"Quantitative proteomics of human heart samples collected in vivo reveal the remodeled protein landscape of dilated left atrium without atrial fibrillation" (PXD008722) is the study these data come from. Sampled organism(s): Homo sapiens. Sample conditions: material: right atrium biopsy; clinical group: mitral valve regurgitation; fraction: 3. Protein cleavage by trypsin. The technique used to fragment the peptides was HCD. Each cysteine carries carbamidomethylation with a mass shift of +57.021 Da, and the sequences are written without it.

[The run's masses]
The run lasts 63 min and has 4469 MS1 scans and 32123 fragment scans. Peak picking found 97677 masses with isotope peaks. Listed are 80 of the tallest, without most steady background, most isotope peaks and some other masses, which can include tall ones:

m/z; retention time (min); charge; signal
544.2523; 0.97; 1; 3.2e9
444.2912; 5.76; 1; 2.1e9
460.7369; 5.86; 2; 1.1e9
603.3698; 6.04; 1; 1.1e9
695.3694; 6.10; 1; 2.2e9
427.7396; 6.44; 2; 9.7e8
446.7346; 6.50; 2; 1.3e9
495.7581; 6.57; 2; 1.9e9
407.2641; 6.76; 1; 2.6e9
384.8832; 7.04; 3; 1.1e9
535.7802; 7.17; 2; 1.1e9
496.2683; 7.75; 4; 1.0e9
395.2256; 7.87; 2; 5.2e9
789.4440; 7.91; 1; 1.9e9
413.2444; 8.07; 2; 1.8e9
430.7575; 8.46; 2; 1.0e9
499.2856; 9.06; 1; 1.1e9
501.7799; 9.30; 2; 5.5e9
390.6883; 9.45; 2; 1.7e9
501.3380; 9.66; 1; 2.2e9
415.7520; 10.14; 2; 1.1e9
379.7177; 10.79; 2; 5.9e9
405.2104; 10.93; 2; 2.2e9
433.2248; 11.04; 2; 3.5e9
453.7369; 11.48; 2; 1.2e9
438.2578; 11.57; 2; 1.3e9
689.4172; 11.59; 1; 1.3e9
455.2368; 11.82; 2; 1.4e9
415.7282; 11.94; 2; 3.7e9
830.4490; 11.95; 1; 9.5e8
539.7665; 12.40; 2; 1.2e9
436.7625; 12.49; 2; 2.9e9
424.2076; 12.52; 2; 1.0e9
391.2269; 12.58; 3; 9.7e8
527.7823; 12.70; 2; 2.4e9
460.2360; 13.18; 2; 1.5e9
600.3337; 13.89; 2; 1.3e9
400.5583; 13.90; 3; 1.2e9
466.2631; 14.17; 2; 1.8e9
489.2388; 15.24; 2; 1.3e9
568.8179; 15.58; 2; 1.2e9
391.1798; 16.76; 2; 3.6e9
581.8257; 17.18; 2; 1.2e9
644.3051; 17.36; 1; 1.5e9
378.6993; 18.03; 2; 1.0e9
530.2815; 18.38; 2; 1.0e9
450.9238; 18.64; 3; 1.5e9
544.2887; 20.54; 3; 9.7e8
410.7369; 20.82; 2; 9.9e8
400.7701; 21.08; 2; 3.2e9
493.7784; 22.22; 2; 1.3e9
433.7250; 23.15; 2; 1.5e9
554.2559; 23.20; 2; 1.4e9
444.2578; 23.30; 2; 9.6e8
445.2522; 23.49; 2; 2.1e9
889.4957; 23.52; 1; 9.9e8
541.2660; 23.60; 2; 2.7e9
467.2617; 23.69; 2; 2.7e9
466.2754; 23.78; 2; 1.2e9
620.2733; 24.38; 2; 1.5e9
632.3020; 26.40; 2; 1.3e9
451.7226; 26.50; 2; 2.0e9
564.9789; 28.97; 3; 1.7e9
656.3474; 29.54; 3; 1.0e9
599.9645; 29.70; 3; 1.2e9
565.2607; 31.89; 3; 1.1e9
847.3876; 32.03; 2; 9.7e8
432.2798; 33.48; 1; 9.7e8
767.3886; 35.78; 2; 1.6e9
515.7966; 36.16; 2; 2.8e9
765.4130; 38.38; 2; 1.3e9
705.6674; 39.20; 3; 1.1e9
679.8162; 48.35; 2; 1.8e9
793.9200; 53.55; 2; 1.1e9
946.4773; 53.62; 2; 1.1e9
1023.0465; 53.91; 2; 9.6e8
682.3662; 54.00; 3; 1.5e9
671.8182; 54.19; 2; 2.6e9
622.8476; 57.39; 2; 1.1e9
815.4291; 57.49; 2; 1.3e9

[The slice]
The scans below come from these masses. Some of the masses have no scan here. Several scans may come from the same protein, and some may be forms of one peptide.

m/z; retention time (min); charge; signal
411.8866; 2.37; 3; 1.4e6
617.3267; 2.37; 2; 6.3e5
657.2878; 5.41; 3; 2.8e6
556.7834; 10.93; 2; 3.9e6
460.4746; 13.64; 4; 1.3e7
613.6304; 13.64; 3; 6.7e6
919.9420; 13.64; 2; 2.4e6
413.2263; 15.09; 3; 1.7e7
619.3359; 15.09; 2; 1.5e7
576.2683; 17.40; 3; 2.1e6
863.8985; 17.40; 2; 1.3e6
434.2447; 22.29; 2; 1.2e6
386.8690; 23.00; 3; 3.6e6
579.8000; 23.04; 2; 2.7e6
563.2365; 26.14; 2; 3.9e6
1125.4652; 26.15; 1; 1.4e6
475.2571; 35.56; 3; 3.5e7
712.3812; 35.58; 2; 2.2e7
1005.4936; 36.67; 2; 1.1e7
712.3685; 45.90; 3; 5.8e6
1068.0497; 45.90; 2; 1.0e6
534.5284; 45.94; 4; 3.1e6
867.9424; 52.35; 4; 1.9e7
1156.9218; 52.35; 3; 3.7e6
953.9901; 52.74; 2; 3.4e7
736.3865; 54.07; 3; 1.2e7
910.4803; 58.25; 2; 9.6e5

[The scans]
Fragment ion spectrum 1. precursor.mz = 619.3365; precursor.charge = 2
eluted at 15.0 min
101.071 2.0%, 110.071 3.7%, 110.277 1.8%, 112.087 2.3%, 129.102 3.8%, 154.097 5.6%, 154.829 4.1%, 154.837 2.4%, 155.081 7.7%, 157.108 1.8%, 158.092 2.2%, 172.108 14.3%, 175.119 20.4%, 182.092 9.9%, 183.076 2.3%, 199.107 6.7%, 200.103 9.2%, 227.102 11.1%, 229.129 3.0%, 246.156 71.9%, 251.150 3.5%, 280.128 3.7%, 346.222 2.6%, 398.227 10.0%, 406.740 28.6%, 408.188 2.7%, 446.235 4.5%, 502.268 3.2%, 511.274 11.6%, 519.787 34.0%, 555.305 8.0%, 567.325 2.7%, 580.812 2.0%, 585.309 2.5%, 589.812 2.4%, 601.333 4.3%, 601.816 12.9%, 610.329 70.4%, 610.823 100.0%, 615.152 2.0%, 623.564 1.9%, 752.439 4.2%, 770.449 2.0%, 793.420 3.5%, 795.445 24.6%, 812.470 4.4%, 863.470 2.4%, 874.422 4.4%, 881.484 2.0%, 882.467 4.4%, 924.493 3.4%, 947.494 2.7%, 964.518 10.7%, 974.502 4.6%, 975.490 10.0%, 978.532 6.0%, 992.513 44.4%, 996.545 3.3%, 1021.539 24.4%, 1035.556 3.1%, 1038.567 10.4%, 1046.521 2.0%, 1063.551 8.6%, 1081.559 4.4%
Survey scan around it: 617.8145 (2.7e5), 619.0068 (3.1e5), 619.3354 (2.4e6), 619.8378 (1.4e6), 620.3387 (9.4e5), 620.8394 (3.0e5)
Candidate peptides:
#1 QAPEPLRAEAR (0.99)
Annotated peaks: y1 at 175.12 | y2 at 246.16 | y4 at 446.24 | y7 at 812.47 | y7^2 at 406.74 | y9 at 1038.57 | y9^2 at 519.79 | y10^2 at 555.31 | b2 at 200.10 | b8 at 863.47 | b9 at 992.51 | b10 at 1063.55 | y1-H2O at 157.11 | y1-NH3 at 158.09 | y2-NH3 at 229.13 | y5-NH3 at 585.31 | y7-NH3 at 795.45 | y7-NH3^2 at 398.23 | y8-NH3 at 924.49 | y9-NH3 at 1021.54 | y9-NH3^2 at 511.27 | b2-H2O at 182.09 | b2-NH3 at 183.08 | b3-NH3 at 280.13 | b4-H2O at 408.19 | b9-H2O at 974.50 | b9-NH3 at 975.49 | b10-NH3 at 1046.52 | a1 at 101.07 | a2 at 172.11 | a9 at 964.52 | a10 at 1035.56 | p-H2O^2 at 610.33 | p-NH3^2 at 610.82 | internal PE-CO at 199.11 | internal PE at 227.10 | internal PLRAE at 567.33 | imm(R-NH3) at 112.09

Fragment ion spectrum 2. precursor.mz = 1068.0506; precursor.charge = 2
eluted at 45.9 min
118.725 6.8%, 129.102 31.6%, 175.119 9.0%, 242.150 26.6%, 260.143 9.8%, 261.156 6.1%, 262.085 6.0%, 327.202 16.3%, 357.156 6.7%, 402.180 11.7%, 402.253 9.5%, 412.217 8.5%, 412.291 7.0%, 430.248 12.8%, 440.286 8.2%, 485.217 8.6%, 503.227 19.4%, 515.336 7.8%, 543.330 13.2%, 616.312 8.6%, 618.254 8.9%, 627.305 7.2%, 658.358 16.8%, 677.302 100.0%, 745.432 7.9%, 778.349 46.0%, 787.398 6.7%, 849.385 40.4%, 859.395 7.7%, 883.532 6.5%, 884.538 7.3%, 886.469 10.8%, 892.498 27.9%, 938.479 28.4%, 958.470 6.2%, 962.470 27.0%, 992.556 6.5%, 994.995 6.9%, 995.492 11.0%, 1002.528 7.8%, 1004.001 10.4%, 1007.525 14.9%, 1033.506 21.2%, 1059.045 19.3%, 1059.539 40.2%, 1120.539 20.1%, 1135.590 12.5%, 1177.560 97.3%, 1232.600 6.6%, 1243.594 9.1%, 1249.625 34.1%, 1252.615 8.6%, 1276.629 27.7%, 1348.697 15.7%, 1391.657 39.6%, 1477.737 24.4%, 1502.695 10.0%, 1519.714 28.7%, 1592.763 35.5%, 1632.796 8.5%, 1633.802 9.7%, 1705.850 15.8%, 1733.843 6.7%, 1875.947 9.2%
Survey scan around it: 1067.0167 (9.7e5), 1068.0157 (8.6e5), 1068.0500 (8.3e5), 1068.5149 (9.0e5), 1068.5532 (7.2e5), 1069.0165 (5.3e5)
Candidate peptides:
#1 MKGLIDEVNQDFTNRINK (0.99)
Annotated peaks: y2 at 261.16 | y6 at 745.43 | y7 at 892.50 | y8 at 1007.53 | y9 at 1135.59 | y10 at 1249.63 | y11 at 1348.70 | y12 at 1477.74 | y13 at 1592.76 | y14 at 1705.85 | y16 at 1875.95 | y16^2 at 938.48 | y17^2 at 1002.53 | b2 at 260.14 | b4 at 430.25 | b5 at 543.33 | b6 at 658.36 | b7 at 787.40 | b8 at 886.47 | b11 at 1243.59 | b17^2 at 995.00 | y1-H2O at 129.10 | y10-NH3 at 1232.60 | y10-H2O^2 at 616.31 | a4 at 402.25 | a5 at 515.34 | p-H2O^2 at 1059.05 | p-NH3^2 at 1059.54 | internal KGLI at 412.29 | b17^2 isotope at 995.49

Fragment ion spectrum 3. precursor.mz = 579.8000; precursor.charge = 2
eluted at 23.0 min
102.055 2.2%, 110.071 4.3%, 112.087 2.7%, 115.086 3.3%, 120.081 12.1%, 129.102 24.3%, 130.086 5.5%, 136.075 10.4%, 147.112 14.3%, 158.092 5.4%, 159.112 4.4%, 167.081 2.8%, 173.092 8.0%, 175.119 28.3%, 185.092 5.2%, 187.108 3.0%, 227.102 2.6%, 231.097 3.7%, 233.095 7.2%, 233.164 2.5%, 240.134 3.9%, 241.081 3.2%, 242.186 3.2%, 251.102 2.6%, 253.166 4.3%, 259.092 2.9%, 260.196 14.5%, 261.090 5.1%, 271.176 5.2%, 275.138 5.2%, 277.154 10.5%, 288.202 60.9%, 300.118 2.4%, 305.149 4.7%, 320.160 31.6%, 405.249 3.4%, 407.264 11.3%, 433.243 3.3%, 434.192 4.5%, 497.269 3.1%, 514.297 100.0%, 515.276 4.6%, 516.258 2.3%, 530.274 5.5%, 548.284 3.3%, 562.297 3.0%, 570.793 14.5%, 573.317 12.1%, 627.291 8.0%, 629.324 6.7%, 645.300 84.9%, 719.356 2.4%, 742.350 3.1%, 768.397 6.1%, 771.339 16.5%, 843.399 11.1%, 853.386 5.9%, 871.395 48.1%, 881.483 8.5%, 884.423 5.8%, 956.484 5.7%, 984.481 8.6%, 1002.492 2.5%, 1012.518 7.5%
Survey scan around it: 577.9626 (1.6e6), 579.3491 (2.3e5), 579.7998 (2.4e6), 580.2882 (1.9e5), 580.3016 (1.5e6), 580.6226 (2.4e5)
Candidate peptides:
#1 EMLRDPELR (0.99)
Annotated peaks: y1 at 175.12 | y2 at 288.20 | y4 at 514.30 | y5 at 629.32 | y8^2 at 515.28 | b2 at 261.09 | b4 at 530.27 | b5 at 645.30 | b6 at 742.35 | b7 at 871.40 | b8 at 984.48 | y1-NH3 at 158.09 | y2-NH3 at 271.18 | y4-NH3 at 497.27 | y6-NH3 at 768.40 | y7-NH3 at 881.48 | y8-NH3 at 1012.52 | b5-H2O at 627.29 | b7-H2O at 853.39 | a1 at 102.06 | a2 at 233.10 | a7 at 843.40 | a8 at 956.48 | p-H2O^2 at 570.79 | internal PE at 227.10 | internal MLRD at 516.26 | imm(R-NH3) at 112.09

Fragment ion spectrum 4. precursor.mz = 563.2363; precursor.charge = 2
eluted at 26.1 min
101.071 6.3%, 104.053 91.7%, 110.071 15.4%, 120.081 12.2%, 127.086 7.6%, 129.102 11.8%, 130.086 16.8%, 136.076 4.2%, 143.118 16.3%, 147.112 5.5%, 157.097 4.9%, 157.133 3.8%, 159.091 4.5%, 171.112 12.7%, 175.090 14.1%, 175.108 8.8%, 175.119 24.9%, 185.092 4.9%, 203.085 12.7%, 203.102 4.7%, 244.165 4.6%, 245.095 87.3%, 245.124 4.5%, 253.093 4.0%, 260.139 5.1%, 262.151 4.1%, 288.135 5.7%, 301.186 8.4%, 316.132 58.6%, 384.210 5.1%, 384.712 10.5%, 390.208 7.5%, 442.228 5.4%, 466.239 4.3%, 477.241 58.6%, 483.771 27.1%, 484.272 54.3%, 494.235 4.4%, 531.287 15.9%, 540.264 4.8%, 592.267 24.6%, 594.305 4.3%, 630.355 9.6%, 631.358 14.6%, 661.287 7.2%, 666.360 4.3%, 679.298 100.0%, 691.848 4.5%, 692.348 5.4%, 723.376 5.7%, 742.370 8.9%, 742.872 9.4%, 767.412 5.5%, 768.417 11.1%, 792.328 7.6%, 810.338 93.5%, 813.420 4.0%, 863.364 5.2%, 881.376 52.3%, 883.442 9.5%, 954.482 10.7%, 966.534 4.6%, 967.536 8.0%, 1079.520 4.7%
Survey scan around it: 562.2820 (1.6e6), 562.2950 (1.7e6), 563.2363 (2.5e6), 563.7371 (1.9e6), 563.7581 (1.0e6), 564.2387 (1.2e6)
Candidate peptides:
#1 [Acetyl]-AMAMSDSGASR (0.99)
Annotated peaks: y1 at 175.12 | y2 at 262.15 | y4 at 390.21 | y5 at 477.24 | y6 at 592.27 | y7 at 679.30 | y8 at 810.34 | y9 at 881.38 | b2 at 245.10 | b3 at 316.13 | y2-NH3 at 245.12 | y7-H2O at 661.29 | y8-H2O at 792.33 | y9-H2O at 863.36 | a3 at 288.14 | internal MA-CO at 175.09 | internal MA at 203.09 | imm(M) at 104.05

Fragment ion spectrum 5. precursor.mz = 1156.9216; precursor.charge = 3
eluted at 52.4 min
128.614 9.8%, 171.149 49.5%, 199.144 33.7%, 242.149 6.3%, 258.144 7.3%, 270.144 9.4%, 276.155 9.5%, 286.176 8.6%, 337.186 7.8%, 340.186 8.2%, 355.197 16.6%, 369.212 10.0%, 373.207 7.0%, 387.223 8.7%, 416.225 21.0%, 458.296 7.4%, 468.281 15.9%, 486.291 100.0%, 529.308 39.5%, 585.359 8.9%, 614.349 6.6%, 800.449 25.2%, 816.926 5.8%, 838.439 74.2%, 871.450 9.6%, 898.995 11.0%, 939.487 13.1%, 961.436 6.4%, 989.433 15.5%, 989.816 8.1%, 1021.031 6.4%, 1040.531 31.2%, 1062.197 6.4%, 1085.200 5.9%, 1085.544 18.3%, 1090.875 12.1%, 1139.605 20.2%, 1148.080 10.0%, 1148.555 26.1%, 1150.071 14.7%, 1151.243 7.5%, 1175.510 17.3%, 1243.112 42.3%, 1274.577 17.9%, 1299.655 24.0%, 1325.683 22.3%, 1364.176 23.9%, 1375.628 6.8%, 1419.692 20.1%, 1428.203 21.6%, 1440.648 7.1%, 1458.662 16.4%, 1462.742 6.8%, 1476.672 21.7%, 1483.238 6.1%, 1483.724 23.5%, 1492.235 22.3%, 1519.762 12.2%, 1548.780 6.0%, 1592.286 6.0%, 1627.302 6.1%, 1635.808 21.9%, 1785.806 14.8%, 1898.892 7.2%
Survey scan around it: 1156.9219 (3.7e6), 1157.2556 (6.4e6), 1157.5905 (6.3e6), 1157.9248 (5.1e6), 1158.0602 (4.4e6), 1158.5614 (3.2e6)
Candidate peptides:
#1 VVSSLQQEIWEEEDLNRKEIQDSQVPLEK (0.99)
Annotated peaks: y2 at 276.16 | y5 at 585.36 | y7 at 800.45 | y15^2 at 899.00 | y17^2 at 1021.03 | y18^2 at 1085.54 | y19^2 at 1150.07 | y20^2 at 1243.11 | y22^2 at 1364.18 | y23^2 at 1428.20 | y25^2 at 1548.78 | y26^2 at 1592.29 | y27^2 at 1635.81 | y27^3 at 1090.88 | b2 at 199.14 | b3 at 286.18 | b4 at 373.21 | b5 at 486.29 | b6 at 614.35 | b8 at 871.45 | b11 at 1299.66 | b25^2 at 1492.24 | y2-H2O at 258.14 | y23-NH3^2 at 1419.69 | y27-NH3^2 at 1627.30 | b4-H2O at 355.20 | b5-H2O at 468.28 | b19-NH3^2 at 1148.56 | b25-H2O^2 at 1483.24 | b25-NH3^2 at 1483.72 | a2 at 171.15 | a5 at 458.30 | p-NH3^3 at 1151.24 | internal LQ at 242.15 | internal PLE at 340.19 | internal VSSL at 387.22

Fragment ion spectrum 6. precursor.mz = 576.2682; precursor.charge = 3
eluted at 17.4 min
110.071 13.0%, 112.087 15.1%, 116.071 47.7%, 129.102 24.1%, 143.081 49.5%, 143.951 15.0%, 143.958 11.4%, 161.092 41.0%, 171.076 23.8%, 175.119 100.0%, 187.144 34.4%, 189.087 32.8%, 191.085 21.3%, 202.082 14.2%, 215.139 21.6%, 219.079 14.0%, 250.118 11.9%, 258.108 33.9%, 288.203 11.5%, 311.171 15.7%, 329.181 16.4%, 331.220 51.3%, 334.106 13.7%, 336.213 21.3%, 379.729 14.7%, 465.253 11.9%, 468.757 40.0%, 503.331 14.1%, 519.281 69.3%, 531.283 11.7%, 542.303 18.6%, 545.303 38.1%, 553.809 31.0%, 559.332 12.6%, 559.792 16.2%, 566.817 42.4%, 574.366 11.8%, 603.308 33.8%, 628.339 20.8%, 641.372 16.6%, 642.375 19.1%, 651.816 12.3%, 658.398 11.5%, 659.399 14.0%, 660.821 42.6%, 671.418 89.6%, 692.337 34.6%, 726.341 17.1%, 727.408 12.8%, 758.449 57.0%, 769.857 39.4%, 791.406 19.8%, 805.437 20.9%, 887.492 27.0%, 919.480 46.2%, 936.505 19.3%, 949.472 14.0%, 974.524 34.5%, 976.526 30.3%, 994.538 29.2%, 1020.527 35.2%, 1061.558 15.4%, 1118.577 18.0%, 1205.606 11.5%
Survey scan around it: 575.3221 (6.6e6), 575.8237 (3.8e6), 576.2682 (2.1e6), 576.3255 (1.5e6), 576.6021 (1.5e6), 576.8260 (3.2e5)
Candidate peptides:
#1 STSMDSGSSESPASLKR (0.99)
Annotated peaks: y1 at 175.12 | y4 at 503.33 | y5 at 574.37 | y6 at 671.42 | y6^2 at 336.21 | y7 at 758.45 | y7^2 at 379.73 | y8 at 887.49 | y9 at 974.52 | y10 at 1061.56 | y10^2 at 531.28 | y11 at 1118.58 | y11^2 at 559.79 | y12 at 1205.61 | y12^2 at 603.31 | y13^2 at 660.82 | y14^2 at 726.34 | y15^2 at 769.86 | b2 at 189.09 | y13-H2O^2 at 651.82 | b2-H2O at 171.08 | b3-H2O at 258.11 | a2 at 161.09 | internal SM-CO at 191.09 | internal SM at 219.08 | internal SMD at 334.11 | imm(R-NH3) at 112.09

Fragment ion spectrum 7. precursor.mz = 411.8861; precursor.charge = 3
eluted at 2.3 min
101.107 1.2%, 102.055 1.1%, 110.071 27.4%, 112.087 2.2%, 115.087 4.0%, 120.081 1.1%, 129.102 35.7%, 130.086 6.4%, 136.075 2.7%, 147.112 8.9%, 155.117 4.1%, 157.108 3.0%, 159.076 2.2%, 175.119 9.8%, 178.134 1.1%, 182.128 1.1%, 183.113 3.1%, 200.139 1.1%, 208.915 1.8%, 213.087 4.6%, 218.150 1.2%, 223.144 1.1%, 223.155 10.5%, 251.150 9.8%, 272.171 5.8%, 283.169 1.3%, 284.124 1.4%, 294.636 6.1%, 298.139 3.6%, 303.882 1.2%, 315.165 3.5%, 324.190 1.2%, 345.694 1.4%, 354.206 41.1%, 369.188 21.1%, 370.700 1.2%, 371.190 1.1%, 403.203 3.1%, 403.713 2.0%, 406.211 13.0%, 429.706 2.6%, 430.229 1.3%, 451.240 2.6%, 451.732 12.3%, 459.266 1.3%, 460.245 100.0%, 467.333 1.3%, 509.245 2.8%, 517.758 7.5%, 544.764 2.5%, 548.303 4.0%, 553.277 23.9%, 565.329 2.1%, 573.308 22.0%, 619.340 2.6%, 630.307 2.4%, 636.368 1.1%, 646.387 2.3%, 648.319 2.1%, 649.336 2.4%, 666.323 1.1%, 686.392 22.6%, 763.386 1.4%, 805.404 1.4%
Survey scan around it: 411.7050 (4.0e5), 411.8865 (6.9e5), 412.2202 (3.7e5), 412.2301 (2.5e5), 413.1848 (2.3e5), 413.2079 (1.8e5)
Candidate peptides:
#1 KADPDAAHRPR (0.99)
Annotated peaks: y1 at 175.12 | y2 at 272.17 | y4 at 565.33 | y4^2 at 283.17 | y5 at 636.37 | y6^2 at 354.21 | y8^2 at 460.25 | y9^2 at 517.76 | y10^2 at 553.28 | y10^3 at 369.19 | b2 at 200.14 | b3 at 315.17 | y1-H2O at 157.11 | y4-NH3 at 548.30 | y5-NH3 at 619.34 | y6-NH3^2 at 345.69 | y7-NH3 at 805.40 | y7-NH3^2 at 403.20 | y8-H2O^2 at 451.24 | y8-NH3^2 at 451.73 | y10-NH3^2 at 544.76 | b2-H2O at 182.13 | b2-NH3 at 183.11 | b3-NH3 at 298.14 | a1 at 101.11 | p-NH3^3 at 406.21 | internal DP at 213.09 | internal ADP at 284.12 | internal PDAAHR at 648.32 | imm(H) at 110.07 | imm(R-NH3) at 112.09
Likely interfering peptide: HLNQGVR [z=2] - b2 at 251.15 | y4 at 459.27 | y5 at 573.31 | b6 at 649.34 | y6 at 686.39

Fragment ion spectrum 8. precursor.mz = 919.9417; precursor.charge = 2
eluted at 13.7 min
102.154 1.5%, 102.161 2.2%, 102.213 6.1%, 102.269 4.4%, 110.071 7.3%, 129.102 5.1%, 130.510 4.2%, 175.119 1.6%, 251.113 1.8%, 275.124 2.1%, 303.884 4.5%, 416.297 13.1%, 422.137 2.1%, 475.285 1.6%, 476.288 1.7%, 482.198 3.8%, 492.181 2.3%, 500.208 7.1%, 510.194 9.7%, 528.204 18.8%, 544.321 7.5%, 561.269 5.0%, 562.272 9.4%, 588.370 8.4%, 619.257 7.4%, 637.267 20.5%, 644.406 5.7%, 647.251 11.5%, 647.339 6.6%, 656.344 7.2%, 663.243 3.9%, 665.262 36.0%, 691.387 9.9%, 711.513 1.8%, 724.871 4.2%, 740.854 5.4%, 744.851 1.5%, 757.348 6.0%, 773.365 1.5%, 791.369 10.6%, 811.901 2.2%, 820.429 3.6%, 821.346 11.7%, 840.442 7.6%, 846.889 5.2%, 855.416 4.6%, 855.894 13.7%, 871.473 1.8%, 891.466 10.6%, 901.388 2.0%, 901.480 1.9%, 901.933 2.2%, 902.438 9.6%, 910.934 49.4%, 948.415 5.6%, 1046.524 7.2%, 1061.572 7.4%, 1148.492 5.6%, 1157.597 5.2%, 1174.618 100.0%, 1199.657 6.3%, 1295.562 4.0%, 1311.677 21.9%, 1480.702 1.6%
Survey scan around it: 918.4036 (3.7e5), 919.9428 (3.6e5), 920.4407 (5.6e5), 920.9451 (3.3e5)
Candidate peptides:
#1 ESSSHHP[Oxidation]GIAEFPSRGK (0.90)
Annotated peaks: y5 at 544.32 | y6 at 691.39 | y7 at 820.43 | y8 at 891.47 | y10 at 1061.57 | y11 at 1174.62 | y12 at 1311.68 | y12^2 at 656.34 | y13^2 at 724.87 | y15^2 at 811.90 | y16^2 at 855.42 | b5 at 528.20 | b6 at 665.26 | b9 at 948.42 | b11 at 1148.49 | b12 at 1295.56 | b16^2 at 846.89 | y1-H2O at 129.10 | y11-NH3 at 1157.60 | y12-H2O^2 at 647.34 | b5-H2O at 510.19 | b6-H2O at 647.25 | a5 at 500.21 | a6 at 637.27 | p-H2O^2 at 910.93 | internal HP[Oxidation] at 251.11 | internal HH at 275.12 | imm(H) at 110.07

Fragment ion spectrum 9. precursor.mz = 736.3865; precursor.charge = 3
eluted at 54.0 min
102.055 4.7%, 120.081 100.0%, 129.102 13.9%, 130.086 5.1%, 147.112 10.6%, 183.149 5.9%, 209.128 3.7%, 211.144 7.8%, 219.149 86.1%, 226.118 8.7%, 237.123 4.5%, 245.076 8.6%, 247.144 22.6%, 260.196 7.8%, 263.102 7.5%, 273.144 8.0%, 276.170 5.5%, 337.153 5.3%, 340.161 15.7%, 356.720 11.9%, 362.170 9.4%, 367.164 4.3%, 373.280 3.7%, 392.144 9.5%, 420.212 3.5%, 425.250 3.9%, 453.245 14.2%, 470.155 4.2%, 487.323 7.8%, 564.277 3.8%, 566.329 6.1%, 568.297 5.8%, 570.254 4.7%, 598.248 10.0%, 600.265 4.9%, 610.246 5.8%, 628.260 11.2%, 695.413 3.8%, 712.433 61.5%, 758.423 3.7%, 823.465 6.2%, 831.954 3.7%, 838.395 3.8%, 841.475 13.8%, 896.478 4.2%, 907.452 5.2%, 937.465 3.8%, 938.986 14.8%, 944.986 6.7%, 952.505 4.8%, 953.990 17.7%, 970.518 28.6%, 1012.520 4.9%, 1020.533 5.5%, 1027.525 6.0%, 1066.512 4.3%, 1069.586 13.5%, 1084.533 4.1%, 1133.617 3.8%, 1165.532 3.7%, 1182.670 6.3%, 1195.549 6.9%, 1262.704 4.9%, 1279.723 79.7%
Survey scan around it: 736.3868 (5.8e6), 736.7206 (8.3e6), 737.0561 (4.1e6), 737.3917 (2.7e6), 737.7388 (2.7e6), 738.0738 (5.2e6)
Candidate peptides: no reliable match

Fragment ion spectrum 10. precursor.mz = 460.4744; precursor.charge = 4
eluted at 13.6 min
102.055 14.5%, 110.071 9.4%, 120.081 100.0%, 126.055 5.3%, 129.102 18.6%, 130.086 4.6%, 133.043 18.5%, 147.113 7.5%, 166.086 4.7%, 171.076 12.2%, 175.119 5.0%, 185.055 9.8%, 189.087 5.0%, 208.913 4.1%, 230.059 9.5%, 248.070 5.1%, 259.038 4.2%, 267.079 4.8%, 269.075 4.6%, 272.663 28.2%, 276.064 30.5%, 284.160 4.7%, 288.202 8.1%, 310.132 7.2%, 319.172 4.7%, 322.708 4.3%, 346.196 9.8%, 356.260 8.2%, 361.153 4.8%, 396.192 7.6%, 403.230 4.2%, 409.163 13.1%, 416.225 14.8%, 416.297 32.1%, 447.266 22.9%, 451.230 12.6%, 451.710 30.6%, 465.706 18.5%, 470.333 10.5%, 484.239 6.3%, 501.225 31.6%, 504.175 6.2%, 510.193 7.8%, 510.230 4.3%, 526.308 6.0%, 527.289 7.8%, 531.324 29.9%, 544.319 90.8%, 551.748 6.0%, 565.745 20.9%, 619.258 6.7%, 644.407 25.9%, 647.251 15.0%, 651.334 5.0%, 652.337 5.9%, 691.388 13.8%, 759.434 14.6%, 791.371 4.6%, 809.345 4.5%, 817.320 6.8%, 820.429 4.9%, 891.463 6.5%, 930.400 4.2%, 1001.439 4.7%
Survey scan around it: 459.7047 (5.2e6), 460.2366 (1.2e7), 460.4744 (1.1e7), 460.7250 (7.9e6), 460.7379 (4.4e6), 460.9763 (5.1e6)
Candidate peptides:
#1 ESSSHHP[Oxidation]GIAEFPSRGK (0.40)
#2 other (0.60)
Annotated peaks: y1 at 147.11 | y4 at 447.27 | y5 at 544.32 | y5^2 at 272.66 | y6 at 691.39 | y6^2 at 346.20 | y7 at 820.43 | y8 at 891.46 | b10^2 at 510.23 | y1-H2O at 129.10 | y1-NH3 at 130.09 | y5-H2O at 526.31 | y5-NH3 at 527.29 | b5-H2O at 510.19 | b6-H2O at 647.25 | b8-H2O at 817.32 | b8-H2O^2 at 409.16 | b9-H2O at 930.40 | b9-H2O^2 at 465.71 | b10-H2O at 1001.44 | b10-H2O^2 at 501.23 | b11-H2O^2 at 565.75 | a1 at 102.06 | a2 at 189.09 | internal P[Oxidation]G at 171.08 | internal P[Oxidation]GI at 284.16 | internal P[Oxidation]GIAE at 484.24 | imm(H) at 110.07 | imm(F) at 120.08

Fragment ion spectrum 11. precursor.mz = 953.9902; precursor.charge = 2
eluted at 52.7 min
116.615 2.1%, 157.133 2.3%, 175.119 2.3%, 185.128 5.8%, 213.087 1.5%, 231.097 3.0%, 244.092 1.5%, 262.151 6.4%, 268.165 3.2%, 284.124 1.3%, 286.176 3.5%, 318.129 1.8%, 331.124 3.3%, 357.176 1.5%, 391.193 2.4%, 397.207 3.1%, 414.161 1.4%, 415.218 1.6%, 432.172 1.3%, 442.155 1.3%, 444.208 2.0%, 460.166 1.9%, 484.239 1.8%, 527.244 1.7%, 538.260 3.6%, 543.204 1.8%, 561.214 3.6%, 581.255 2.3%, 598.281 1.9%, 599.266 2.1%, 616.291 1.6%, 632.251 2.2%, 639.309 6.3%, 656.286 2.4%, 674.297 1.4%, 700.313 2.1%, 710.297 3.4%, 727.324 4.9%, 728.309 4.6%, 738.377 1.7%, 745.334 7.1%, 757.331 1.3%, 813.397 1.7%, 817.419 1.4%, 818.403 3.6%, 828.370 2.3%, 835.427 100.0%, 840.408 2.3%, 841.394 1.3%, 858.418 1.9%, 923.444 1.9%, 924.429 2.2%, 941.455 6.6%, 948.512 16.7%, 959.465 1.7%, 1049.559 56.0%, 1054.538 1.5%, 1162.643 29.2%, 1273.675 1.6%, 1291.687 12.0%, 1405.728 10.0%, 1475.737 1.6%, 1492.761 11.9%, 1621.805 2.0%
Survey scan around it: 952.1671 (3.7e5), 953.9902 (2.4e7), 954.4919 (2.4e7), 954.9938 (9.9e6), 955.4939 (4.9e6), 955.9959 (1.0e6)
Candidate peptides:
#1 LATQ[Deamidated]SNEITIPVTFESR (0.99)
Annotated peaks: y1 at 175.12 | y2 at 262.15 | y3 at 391.19 | y4 at 538.26 | y5 at 639.31 | y6 at 738.38 | y7 at 835.43 | y8 at 948.51 | y9 at 1049.56 | y10 at 1162.64 | y11 at 1291.69 | y12 at 1405.73 | y13 at 1492.76 | y14 at 1621.81 | b2 at 185.13 | b3 at 286.18 | b4 at 415.22 | b6 at 616.29 | b7 at 745.33 | b8 at 858.42 | b9 at 959.47 | y7-H2O at 817.42 | y7-NH3 at 818.40 | y11-H2O at 1273.68 | y13-NH3 at 1475.74 | b3-H2O at 268.17 | b4-H2O at 397.21 | b5-H2O at 484.24 | b6-H2O at 598.28 | b6-NH3 at 599.27 | b7-H2O at 727.32 | b7-NH3 at 728.31 | b8-H2O at 840.41 | b8-NH3 at 841.39 | b9-H2O at 941.46 | b10-H2O at 1054.54 | a2 at 157.13 | internal TQ[Deamidated]-H2O at 213.09 | internal TQ[Deamidated] at 231.10 | internal NE at 244.09 | internal TQ[Deamidated]S at 318.13 | internal Q[Deamidated]SN at 331.12 | internal NEI at 357.18 | internal TQ[Deamidated]SN at 432.17 | internal SNEI at 444.21 | internal Q[Deamidated]SNE at 460.17

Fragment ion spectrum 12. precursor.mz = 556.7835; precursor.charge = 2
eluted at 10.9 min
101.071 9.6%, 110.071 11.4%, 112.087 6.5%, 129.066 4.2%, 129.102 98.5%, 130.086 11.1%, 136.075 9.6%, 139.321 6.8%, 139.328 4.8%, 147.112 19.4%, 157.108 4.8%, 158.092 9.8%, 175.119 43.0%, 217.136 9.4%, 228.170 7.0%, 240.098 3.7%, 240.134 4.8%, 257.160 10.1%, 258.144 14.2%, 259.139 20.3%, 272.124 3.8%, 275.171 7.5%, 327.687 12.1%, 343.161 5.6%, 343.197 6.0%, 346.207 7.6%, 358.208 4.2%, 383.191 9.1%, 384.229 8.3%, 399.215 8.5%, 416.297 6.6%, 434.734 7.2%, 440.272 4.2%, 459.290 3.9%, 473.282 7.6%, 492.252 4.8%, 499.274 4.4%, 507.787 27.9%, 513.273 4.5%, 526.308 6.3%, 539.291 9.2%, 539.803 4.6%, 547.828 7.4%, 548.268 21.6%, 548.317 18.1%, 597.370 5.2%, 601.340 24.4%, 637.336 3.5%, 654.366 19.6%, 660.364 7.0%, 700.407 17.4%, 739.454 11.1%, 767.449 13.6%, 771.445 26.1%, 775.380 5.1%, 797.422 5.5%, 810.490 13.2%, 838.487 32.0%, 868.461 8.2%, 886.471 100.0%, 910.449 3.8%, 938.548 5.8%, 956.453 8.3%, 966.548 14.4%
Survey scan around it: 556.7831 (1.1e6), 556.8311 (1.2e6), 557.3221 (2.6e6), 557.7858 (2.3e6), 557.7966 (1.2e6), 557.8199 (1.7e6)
Candidate peptides:
#1 RNVYQNYR (0.90)
Annotated peaks: y1 at 175.12 | y7 at 956.45 | b6 at 775.38 | y1-H2O at 157.11 | y1-NH3 at 158.09 | b4-H2O^2 at 258.14 | p-NH3^2 at 548.27 | imm(Q) at 101.07 | imm(R-NH3) at 112.09 | imm(Y) at 136.08

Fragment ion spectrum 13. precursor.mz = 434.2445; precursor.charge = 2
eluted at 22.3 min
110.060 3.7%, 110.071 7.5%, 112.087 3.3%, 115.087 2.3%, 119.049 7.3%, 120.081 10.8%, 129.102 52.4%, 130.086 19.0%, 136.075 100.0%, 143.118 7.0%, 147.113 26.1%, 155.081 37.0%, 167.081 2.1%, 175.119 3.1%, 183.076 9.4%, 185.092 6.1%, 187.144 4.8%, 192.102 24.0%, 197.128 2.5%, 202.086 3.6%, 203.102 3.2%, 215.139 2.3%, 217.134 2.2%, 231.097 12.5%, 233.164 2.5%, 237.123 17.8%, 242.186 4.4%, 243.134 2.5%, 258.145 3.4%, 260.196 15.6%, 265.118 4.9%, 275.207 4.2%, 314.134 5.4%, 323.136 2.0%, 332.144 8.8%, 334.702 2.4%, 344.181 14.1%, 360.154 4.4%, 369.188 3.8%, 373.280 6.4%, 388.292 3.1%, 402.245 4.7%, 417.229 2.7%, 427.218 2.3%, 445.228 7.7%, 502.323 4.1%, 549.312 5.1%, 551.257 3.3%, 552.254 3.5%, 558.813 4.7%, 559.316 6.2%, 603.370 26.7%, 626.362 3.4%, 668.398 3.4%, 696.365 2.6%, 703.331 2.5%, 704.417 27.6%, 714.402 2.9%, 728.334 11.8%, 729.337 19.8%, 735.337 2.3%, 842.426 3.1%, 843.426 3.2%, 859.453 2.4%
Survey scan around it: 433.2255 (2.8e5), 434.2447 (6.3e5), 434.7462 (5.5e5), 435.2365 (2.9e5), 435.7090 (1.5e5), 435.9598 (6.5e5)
Candidate peptides:
#1 YTTEIIK (0.99)
Annotated peaks: y1 at 147.11 | y2 at 260.20 | y3 at 373.28 | y4 at 502.32 | y5 at 603.37 | y6 at 704.42 | b2 at 265.12 | y1-H2O at 129.10 | y1-NH3 at 130.09 | y2-H2O at 242.19 | a2 at 237.12 | internal TT-H2O at 185.09 | internal TT at 203.10 | internal EI-CO at 215.14 | internal TE at 231.10 | internal EI at 243.13 | internal TTE-H2O at 314.13 | internal TTE at 332.14 | internal TEI at 344.18 | internal TTEI at 445.23 | imm(Y) at 136.08

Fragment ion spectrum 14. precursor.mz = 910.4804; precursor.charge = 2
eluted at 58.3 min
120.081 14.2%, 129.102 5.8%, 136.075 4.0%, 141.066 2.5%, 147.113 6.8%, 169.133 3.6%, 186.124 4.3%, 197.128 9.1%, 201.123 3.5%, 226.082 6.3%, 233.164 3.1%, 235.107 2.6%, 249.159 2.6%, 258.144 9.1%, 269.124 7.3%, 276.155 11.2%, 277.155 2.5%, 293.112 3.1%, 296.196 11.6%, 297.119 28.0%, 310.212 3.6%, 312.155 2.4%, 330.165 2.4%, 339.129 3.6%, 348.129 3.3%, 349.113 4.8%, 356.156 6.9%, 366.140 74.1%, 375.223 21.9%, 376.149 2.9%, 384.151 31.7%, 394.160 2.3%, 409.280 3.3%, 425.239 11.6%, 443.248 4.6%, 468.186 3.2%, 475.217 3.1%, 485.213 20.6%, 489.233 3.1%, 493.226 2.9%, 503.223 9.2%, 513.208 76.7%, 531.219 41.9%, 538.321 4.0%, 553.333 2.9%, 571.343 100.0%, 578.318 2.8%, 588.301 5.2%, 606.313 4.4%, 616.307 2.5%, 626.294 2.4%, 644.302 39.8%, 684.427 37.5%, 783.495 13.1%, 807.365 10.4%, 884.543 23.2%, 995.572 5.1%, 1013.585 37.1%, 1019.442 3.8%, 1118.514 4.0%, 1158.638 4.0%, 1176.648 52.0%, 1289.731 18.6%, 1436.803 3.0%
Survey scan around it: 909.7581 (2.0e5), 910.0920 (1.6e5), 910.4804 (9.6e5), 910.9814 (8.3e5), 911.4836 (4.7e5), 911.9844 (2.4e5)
Candidate peptides:
#1 [Gln->pyro-Glu]-QNASFLYETVLPVVEK (0.99)
Annotated peaks: y1 at 147.11 | y2 at 276.16 | y3 at 375.22 | y5 at 571.34 | y6 at 684.43 | y7 at 783.50 | y8 at 884.54 | y9 at 1013.59 | y10 at 1176.65 | y11 at 1289.73 | y12 at 1436.80 | b2 at 226.08 | b3 at 297.12 | b4 at 384.15 | b5 at 531.22 | b6 at 644.30 | b7 at 807.37 | y1-H2O at 129.10 | y2-H2O at 258.14 | y5-H2O at 553.33 | y9-H2O at 995.57 | y10-H2O at 1158.64 | b4-H2O at 366.14 | b5-H2O at 513.21 | b6-H2O at 626.29 | b9-H2O at 1019.44 | b10-H2O at 1118.51 | a3 at 269.12 | a4 at 356.16 | a5 at 503.22 | a6 at 616.31 | internal PV-CO at 169.13 | internal PV at 197.13 | internal TV at 201.12 | internal SF at 235.11 | internal LY-CO at 249.16 | internal LY at 277.16 | internal YE at 293.11 | internal PVV at 296.20 | internal VLP at 310.21 | internal ETV-H2O at 312.16 | internal ETV at 330.17 | internal YET-H2O at 376.15 | internal YET at 394.16 | internal VLPV at 409.28 | internal PVVE at 425.24 | internal ETVL at 443.25 | internal YETV at 493.23 | imm(F) at 120.08 | imm(Y) at 136.08

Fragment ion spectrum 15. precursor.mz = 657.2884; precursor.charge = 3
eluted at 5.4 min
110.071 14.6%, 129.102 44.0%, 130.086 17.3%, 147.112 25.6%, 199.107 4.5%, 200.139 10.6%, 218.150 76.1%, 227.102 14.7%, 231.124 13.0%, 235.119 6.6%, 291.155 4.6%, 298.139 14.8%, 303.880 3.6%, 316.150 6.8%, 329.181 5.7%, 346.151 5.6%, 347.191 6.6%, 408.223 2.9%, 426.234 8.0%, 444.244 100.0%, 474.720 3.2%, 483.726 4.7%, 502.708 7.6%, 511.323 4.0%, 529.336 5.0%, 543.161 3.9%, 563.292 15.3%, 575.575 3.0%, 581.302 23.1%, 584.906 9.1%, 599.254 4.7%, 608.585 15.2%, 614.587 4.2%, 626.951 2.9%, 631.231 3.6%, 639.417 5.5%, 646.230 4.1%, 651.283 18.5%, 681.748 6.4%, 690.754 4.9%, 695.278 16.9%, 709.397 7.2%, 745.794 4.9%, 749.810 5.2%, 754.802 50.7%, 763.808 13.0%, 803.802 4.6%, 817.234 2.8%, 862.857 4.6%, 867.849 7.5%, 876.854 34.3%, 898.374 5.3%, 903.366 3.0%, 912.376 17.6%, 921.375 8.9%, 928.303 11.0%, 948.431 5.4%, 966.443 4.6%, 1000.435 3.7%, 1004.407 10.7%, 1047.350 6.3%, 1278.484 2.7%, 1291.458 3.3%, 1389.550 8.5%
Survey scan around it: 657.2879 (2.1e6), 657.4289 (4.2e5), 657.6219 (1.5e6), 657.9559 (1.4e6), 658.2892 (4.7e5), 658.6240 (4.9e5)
Candidate peptides: no reliable match

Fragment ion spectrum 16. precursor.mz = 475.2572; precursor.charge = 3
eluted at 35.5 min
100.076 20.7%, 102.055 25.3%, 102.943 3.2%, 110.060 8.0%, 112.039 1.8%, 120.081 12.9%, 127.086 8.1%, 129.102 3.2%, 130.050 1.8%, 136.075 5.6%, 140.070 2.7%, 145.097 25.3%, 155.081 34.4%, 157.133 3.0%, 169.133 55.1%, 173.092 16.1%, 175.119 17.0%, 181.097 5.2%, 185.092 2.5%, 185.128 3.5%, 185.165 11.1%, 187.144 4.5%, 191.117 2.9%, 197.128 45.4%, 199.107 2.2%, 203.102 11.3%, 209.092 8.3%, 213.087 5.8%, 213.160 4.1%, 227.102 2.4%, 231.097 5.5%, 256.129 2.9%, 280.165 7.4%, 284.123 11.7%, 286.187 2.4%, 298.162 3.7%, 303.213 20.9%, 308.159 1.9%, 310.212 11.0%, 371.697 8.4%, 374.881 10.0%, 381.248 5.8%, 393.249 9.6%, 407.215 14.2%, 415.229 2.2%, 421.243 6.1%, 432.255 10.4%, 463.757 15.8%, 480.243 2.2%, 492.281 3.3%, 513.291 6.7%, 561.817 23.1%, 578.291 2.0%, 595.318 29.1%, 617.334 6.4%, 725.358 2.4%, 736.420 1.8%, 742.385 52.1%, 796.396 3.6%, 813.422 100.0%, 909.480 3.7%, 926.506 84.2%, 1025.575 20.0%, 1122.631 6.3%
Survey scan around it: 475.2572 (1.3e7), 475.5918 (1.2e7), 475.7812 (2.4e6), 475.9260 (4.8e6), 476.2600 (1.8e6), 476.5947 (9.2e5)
Candidate peptides:
#1 ATEPVIAFYEKR (0.99)
Annotated peaks: y1 at 175.12 | y2 at 303.21 | y3 at 432.26 | y4 at 595.32 | y4^2 at 298.16 | y5 at 742.39 | y5^2 at 371.70 | y6 at 813.42 | y6^2 at 407.22 | y7 at 926.51 | y7^2 at 463.76 | y8 at 1025.58 | y8^2 at 513.29 | y9 at 1122.63 | y9^2 at 561.82 | y9^3 at 374.88 | b2 at 173.09 | y2-NH3 at 286.19 | y3-NH3 at 415.23 | y4-NH3 at 578.29 | y5-NH3 at 725.36 | y6-NH3 at 796.40 | y7-NH3 at 909.48 | y10-H2O^2 at 617.33 | b2-H2O at 155.08 | b3-H2O at 284.12 | b5-H2O at 480.24 | a2 at 145.10 | internal IA-CO at 157.13 | internal PV-CO at 169.13 | internal IA at 185.13 | internal VI-CO at 185.17 | internal PV at 197.13 | internal EP-CO at 199.11 | internal TE-CO at 203.10 | internal EP-H2O at 209.09 | internal TE-H2O at 213.09 | internal VI at 213.16 | internal EP at 227.10 | internal TE at 231.10 | internal PVI at 310.21 | internal PVIA at 381.25 | imm(E) at 102.06 | imm(F) at 120.08 | imm(Y) at 136.08

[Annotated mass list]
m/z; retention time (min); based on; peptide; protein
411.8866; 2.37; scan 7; KADPDAAHRPR; ALKBH5
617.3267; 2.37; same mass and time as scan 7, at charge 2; KADPDAAHRPR; ALKBH5
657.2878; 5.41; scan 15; unknown; -
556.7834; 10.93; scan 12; RNVYQNYR; EXOC8
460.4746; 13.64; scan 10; ESSSHHP[Oxidation]GIAEFPSRGK (only a guess); FGA, if the peptide is right
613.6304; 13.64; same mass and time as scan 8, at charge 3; ESSSHHP[Oxidation]GIAEFPSRGK; FGA
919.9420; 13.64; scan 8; ESSSHHP[Oxidation]GIAEFPSRGK; FGA
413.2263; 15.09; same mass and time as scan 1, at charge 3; QAPEPLRAEAR; NES
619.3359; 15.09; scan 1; QAPEPLRAEAR; NES
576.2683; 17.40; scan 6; STSMDSGSSESPASLKR; ITSN1
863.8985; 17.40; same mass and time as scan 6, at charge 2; STSMDSGSSESPASLKR; ITSN1
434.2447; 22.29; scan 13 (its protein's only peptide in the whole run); YTTEIIK; C1R (rests on one peptide)
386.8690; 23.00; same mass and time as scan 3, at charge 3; EMLRDPELR; CDC42BPB
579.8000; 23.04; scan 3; EMLRDPELR; CDC42BPB
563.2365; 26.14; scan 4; [Acetyl]-AMAMSDSGASR; EXOC8
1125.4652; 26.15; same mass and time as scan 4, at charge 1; [Acetyl]-AMAMSDSGASR; EXOC8
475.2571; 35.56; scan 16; ATEPVIAFYEKR; AK1
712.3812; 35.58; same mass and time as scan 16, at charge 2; ATEPVIAFYEKR; AK1
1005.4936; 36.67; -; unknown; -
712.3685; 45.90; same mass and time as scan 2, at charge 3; MKGLIDEVNQDFTNRINK; FGA
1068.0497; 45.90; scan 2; MKGLIDEVNQDFTNRINK; FGA
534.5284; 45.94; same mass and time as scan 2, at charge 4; MKGLIDEVNQDFTNRINK; FGA
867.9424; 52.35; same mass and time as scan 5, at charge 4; VVSSLQQEIWEEEDLNRKEIQDSQVPLEK; NES
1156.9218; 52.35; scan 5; VVSSLQQEIWEEEDLNRKEIQDSQVPLEK; NES
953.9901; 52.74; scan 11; LATQ[Deamidated]SNEITIPVTFESR; HSPB1
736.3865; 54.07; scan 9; unknown; -
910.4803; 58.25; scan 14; [Gln->pyro-Glu]-QNASFLYETVLPVVEK; EXOC8

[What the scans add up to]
- Scans 1 and 5: 2 peptides of Nestin (NES, P48681). These scans cover residues 423-433 and 515-543 of its 1621 residues.
- Scans 2 and 8: 2 peptides of Fibrinogen alpha chain (FGA, P02671). These scans cover residues 70-87 and 559-575 of its 866 residues. Scan 10 may belong here too.
- Scans 4, 12 and 14: 3 peptides of Exocyst complex component 8 (EXOC8, Q8IYI6). These scans cover residues 2-12, 61-68 and 676-691 of its 725 residues.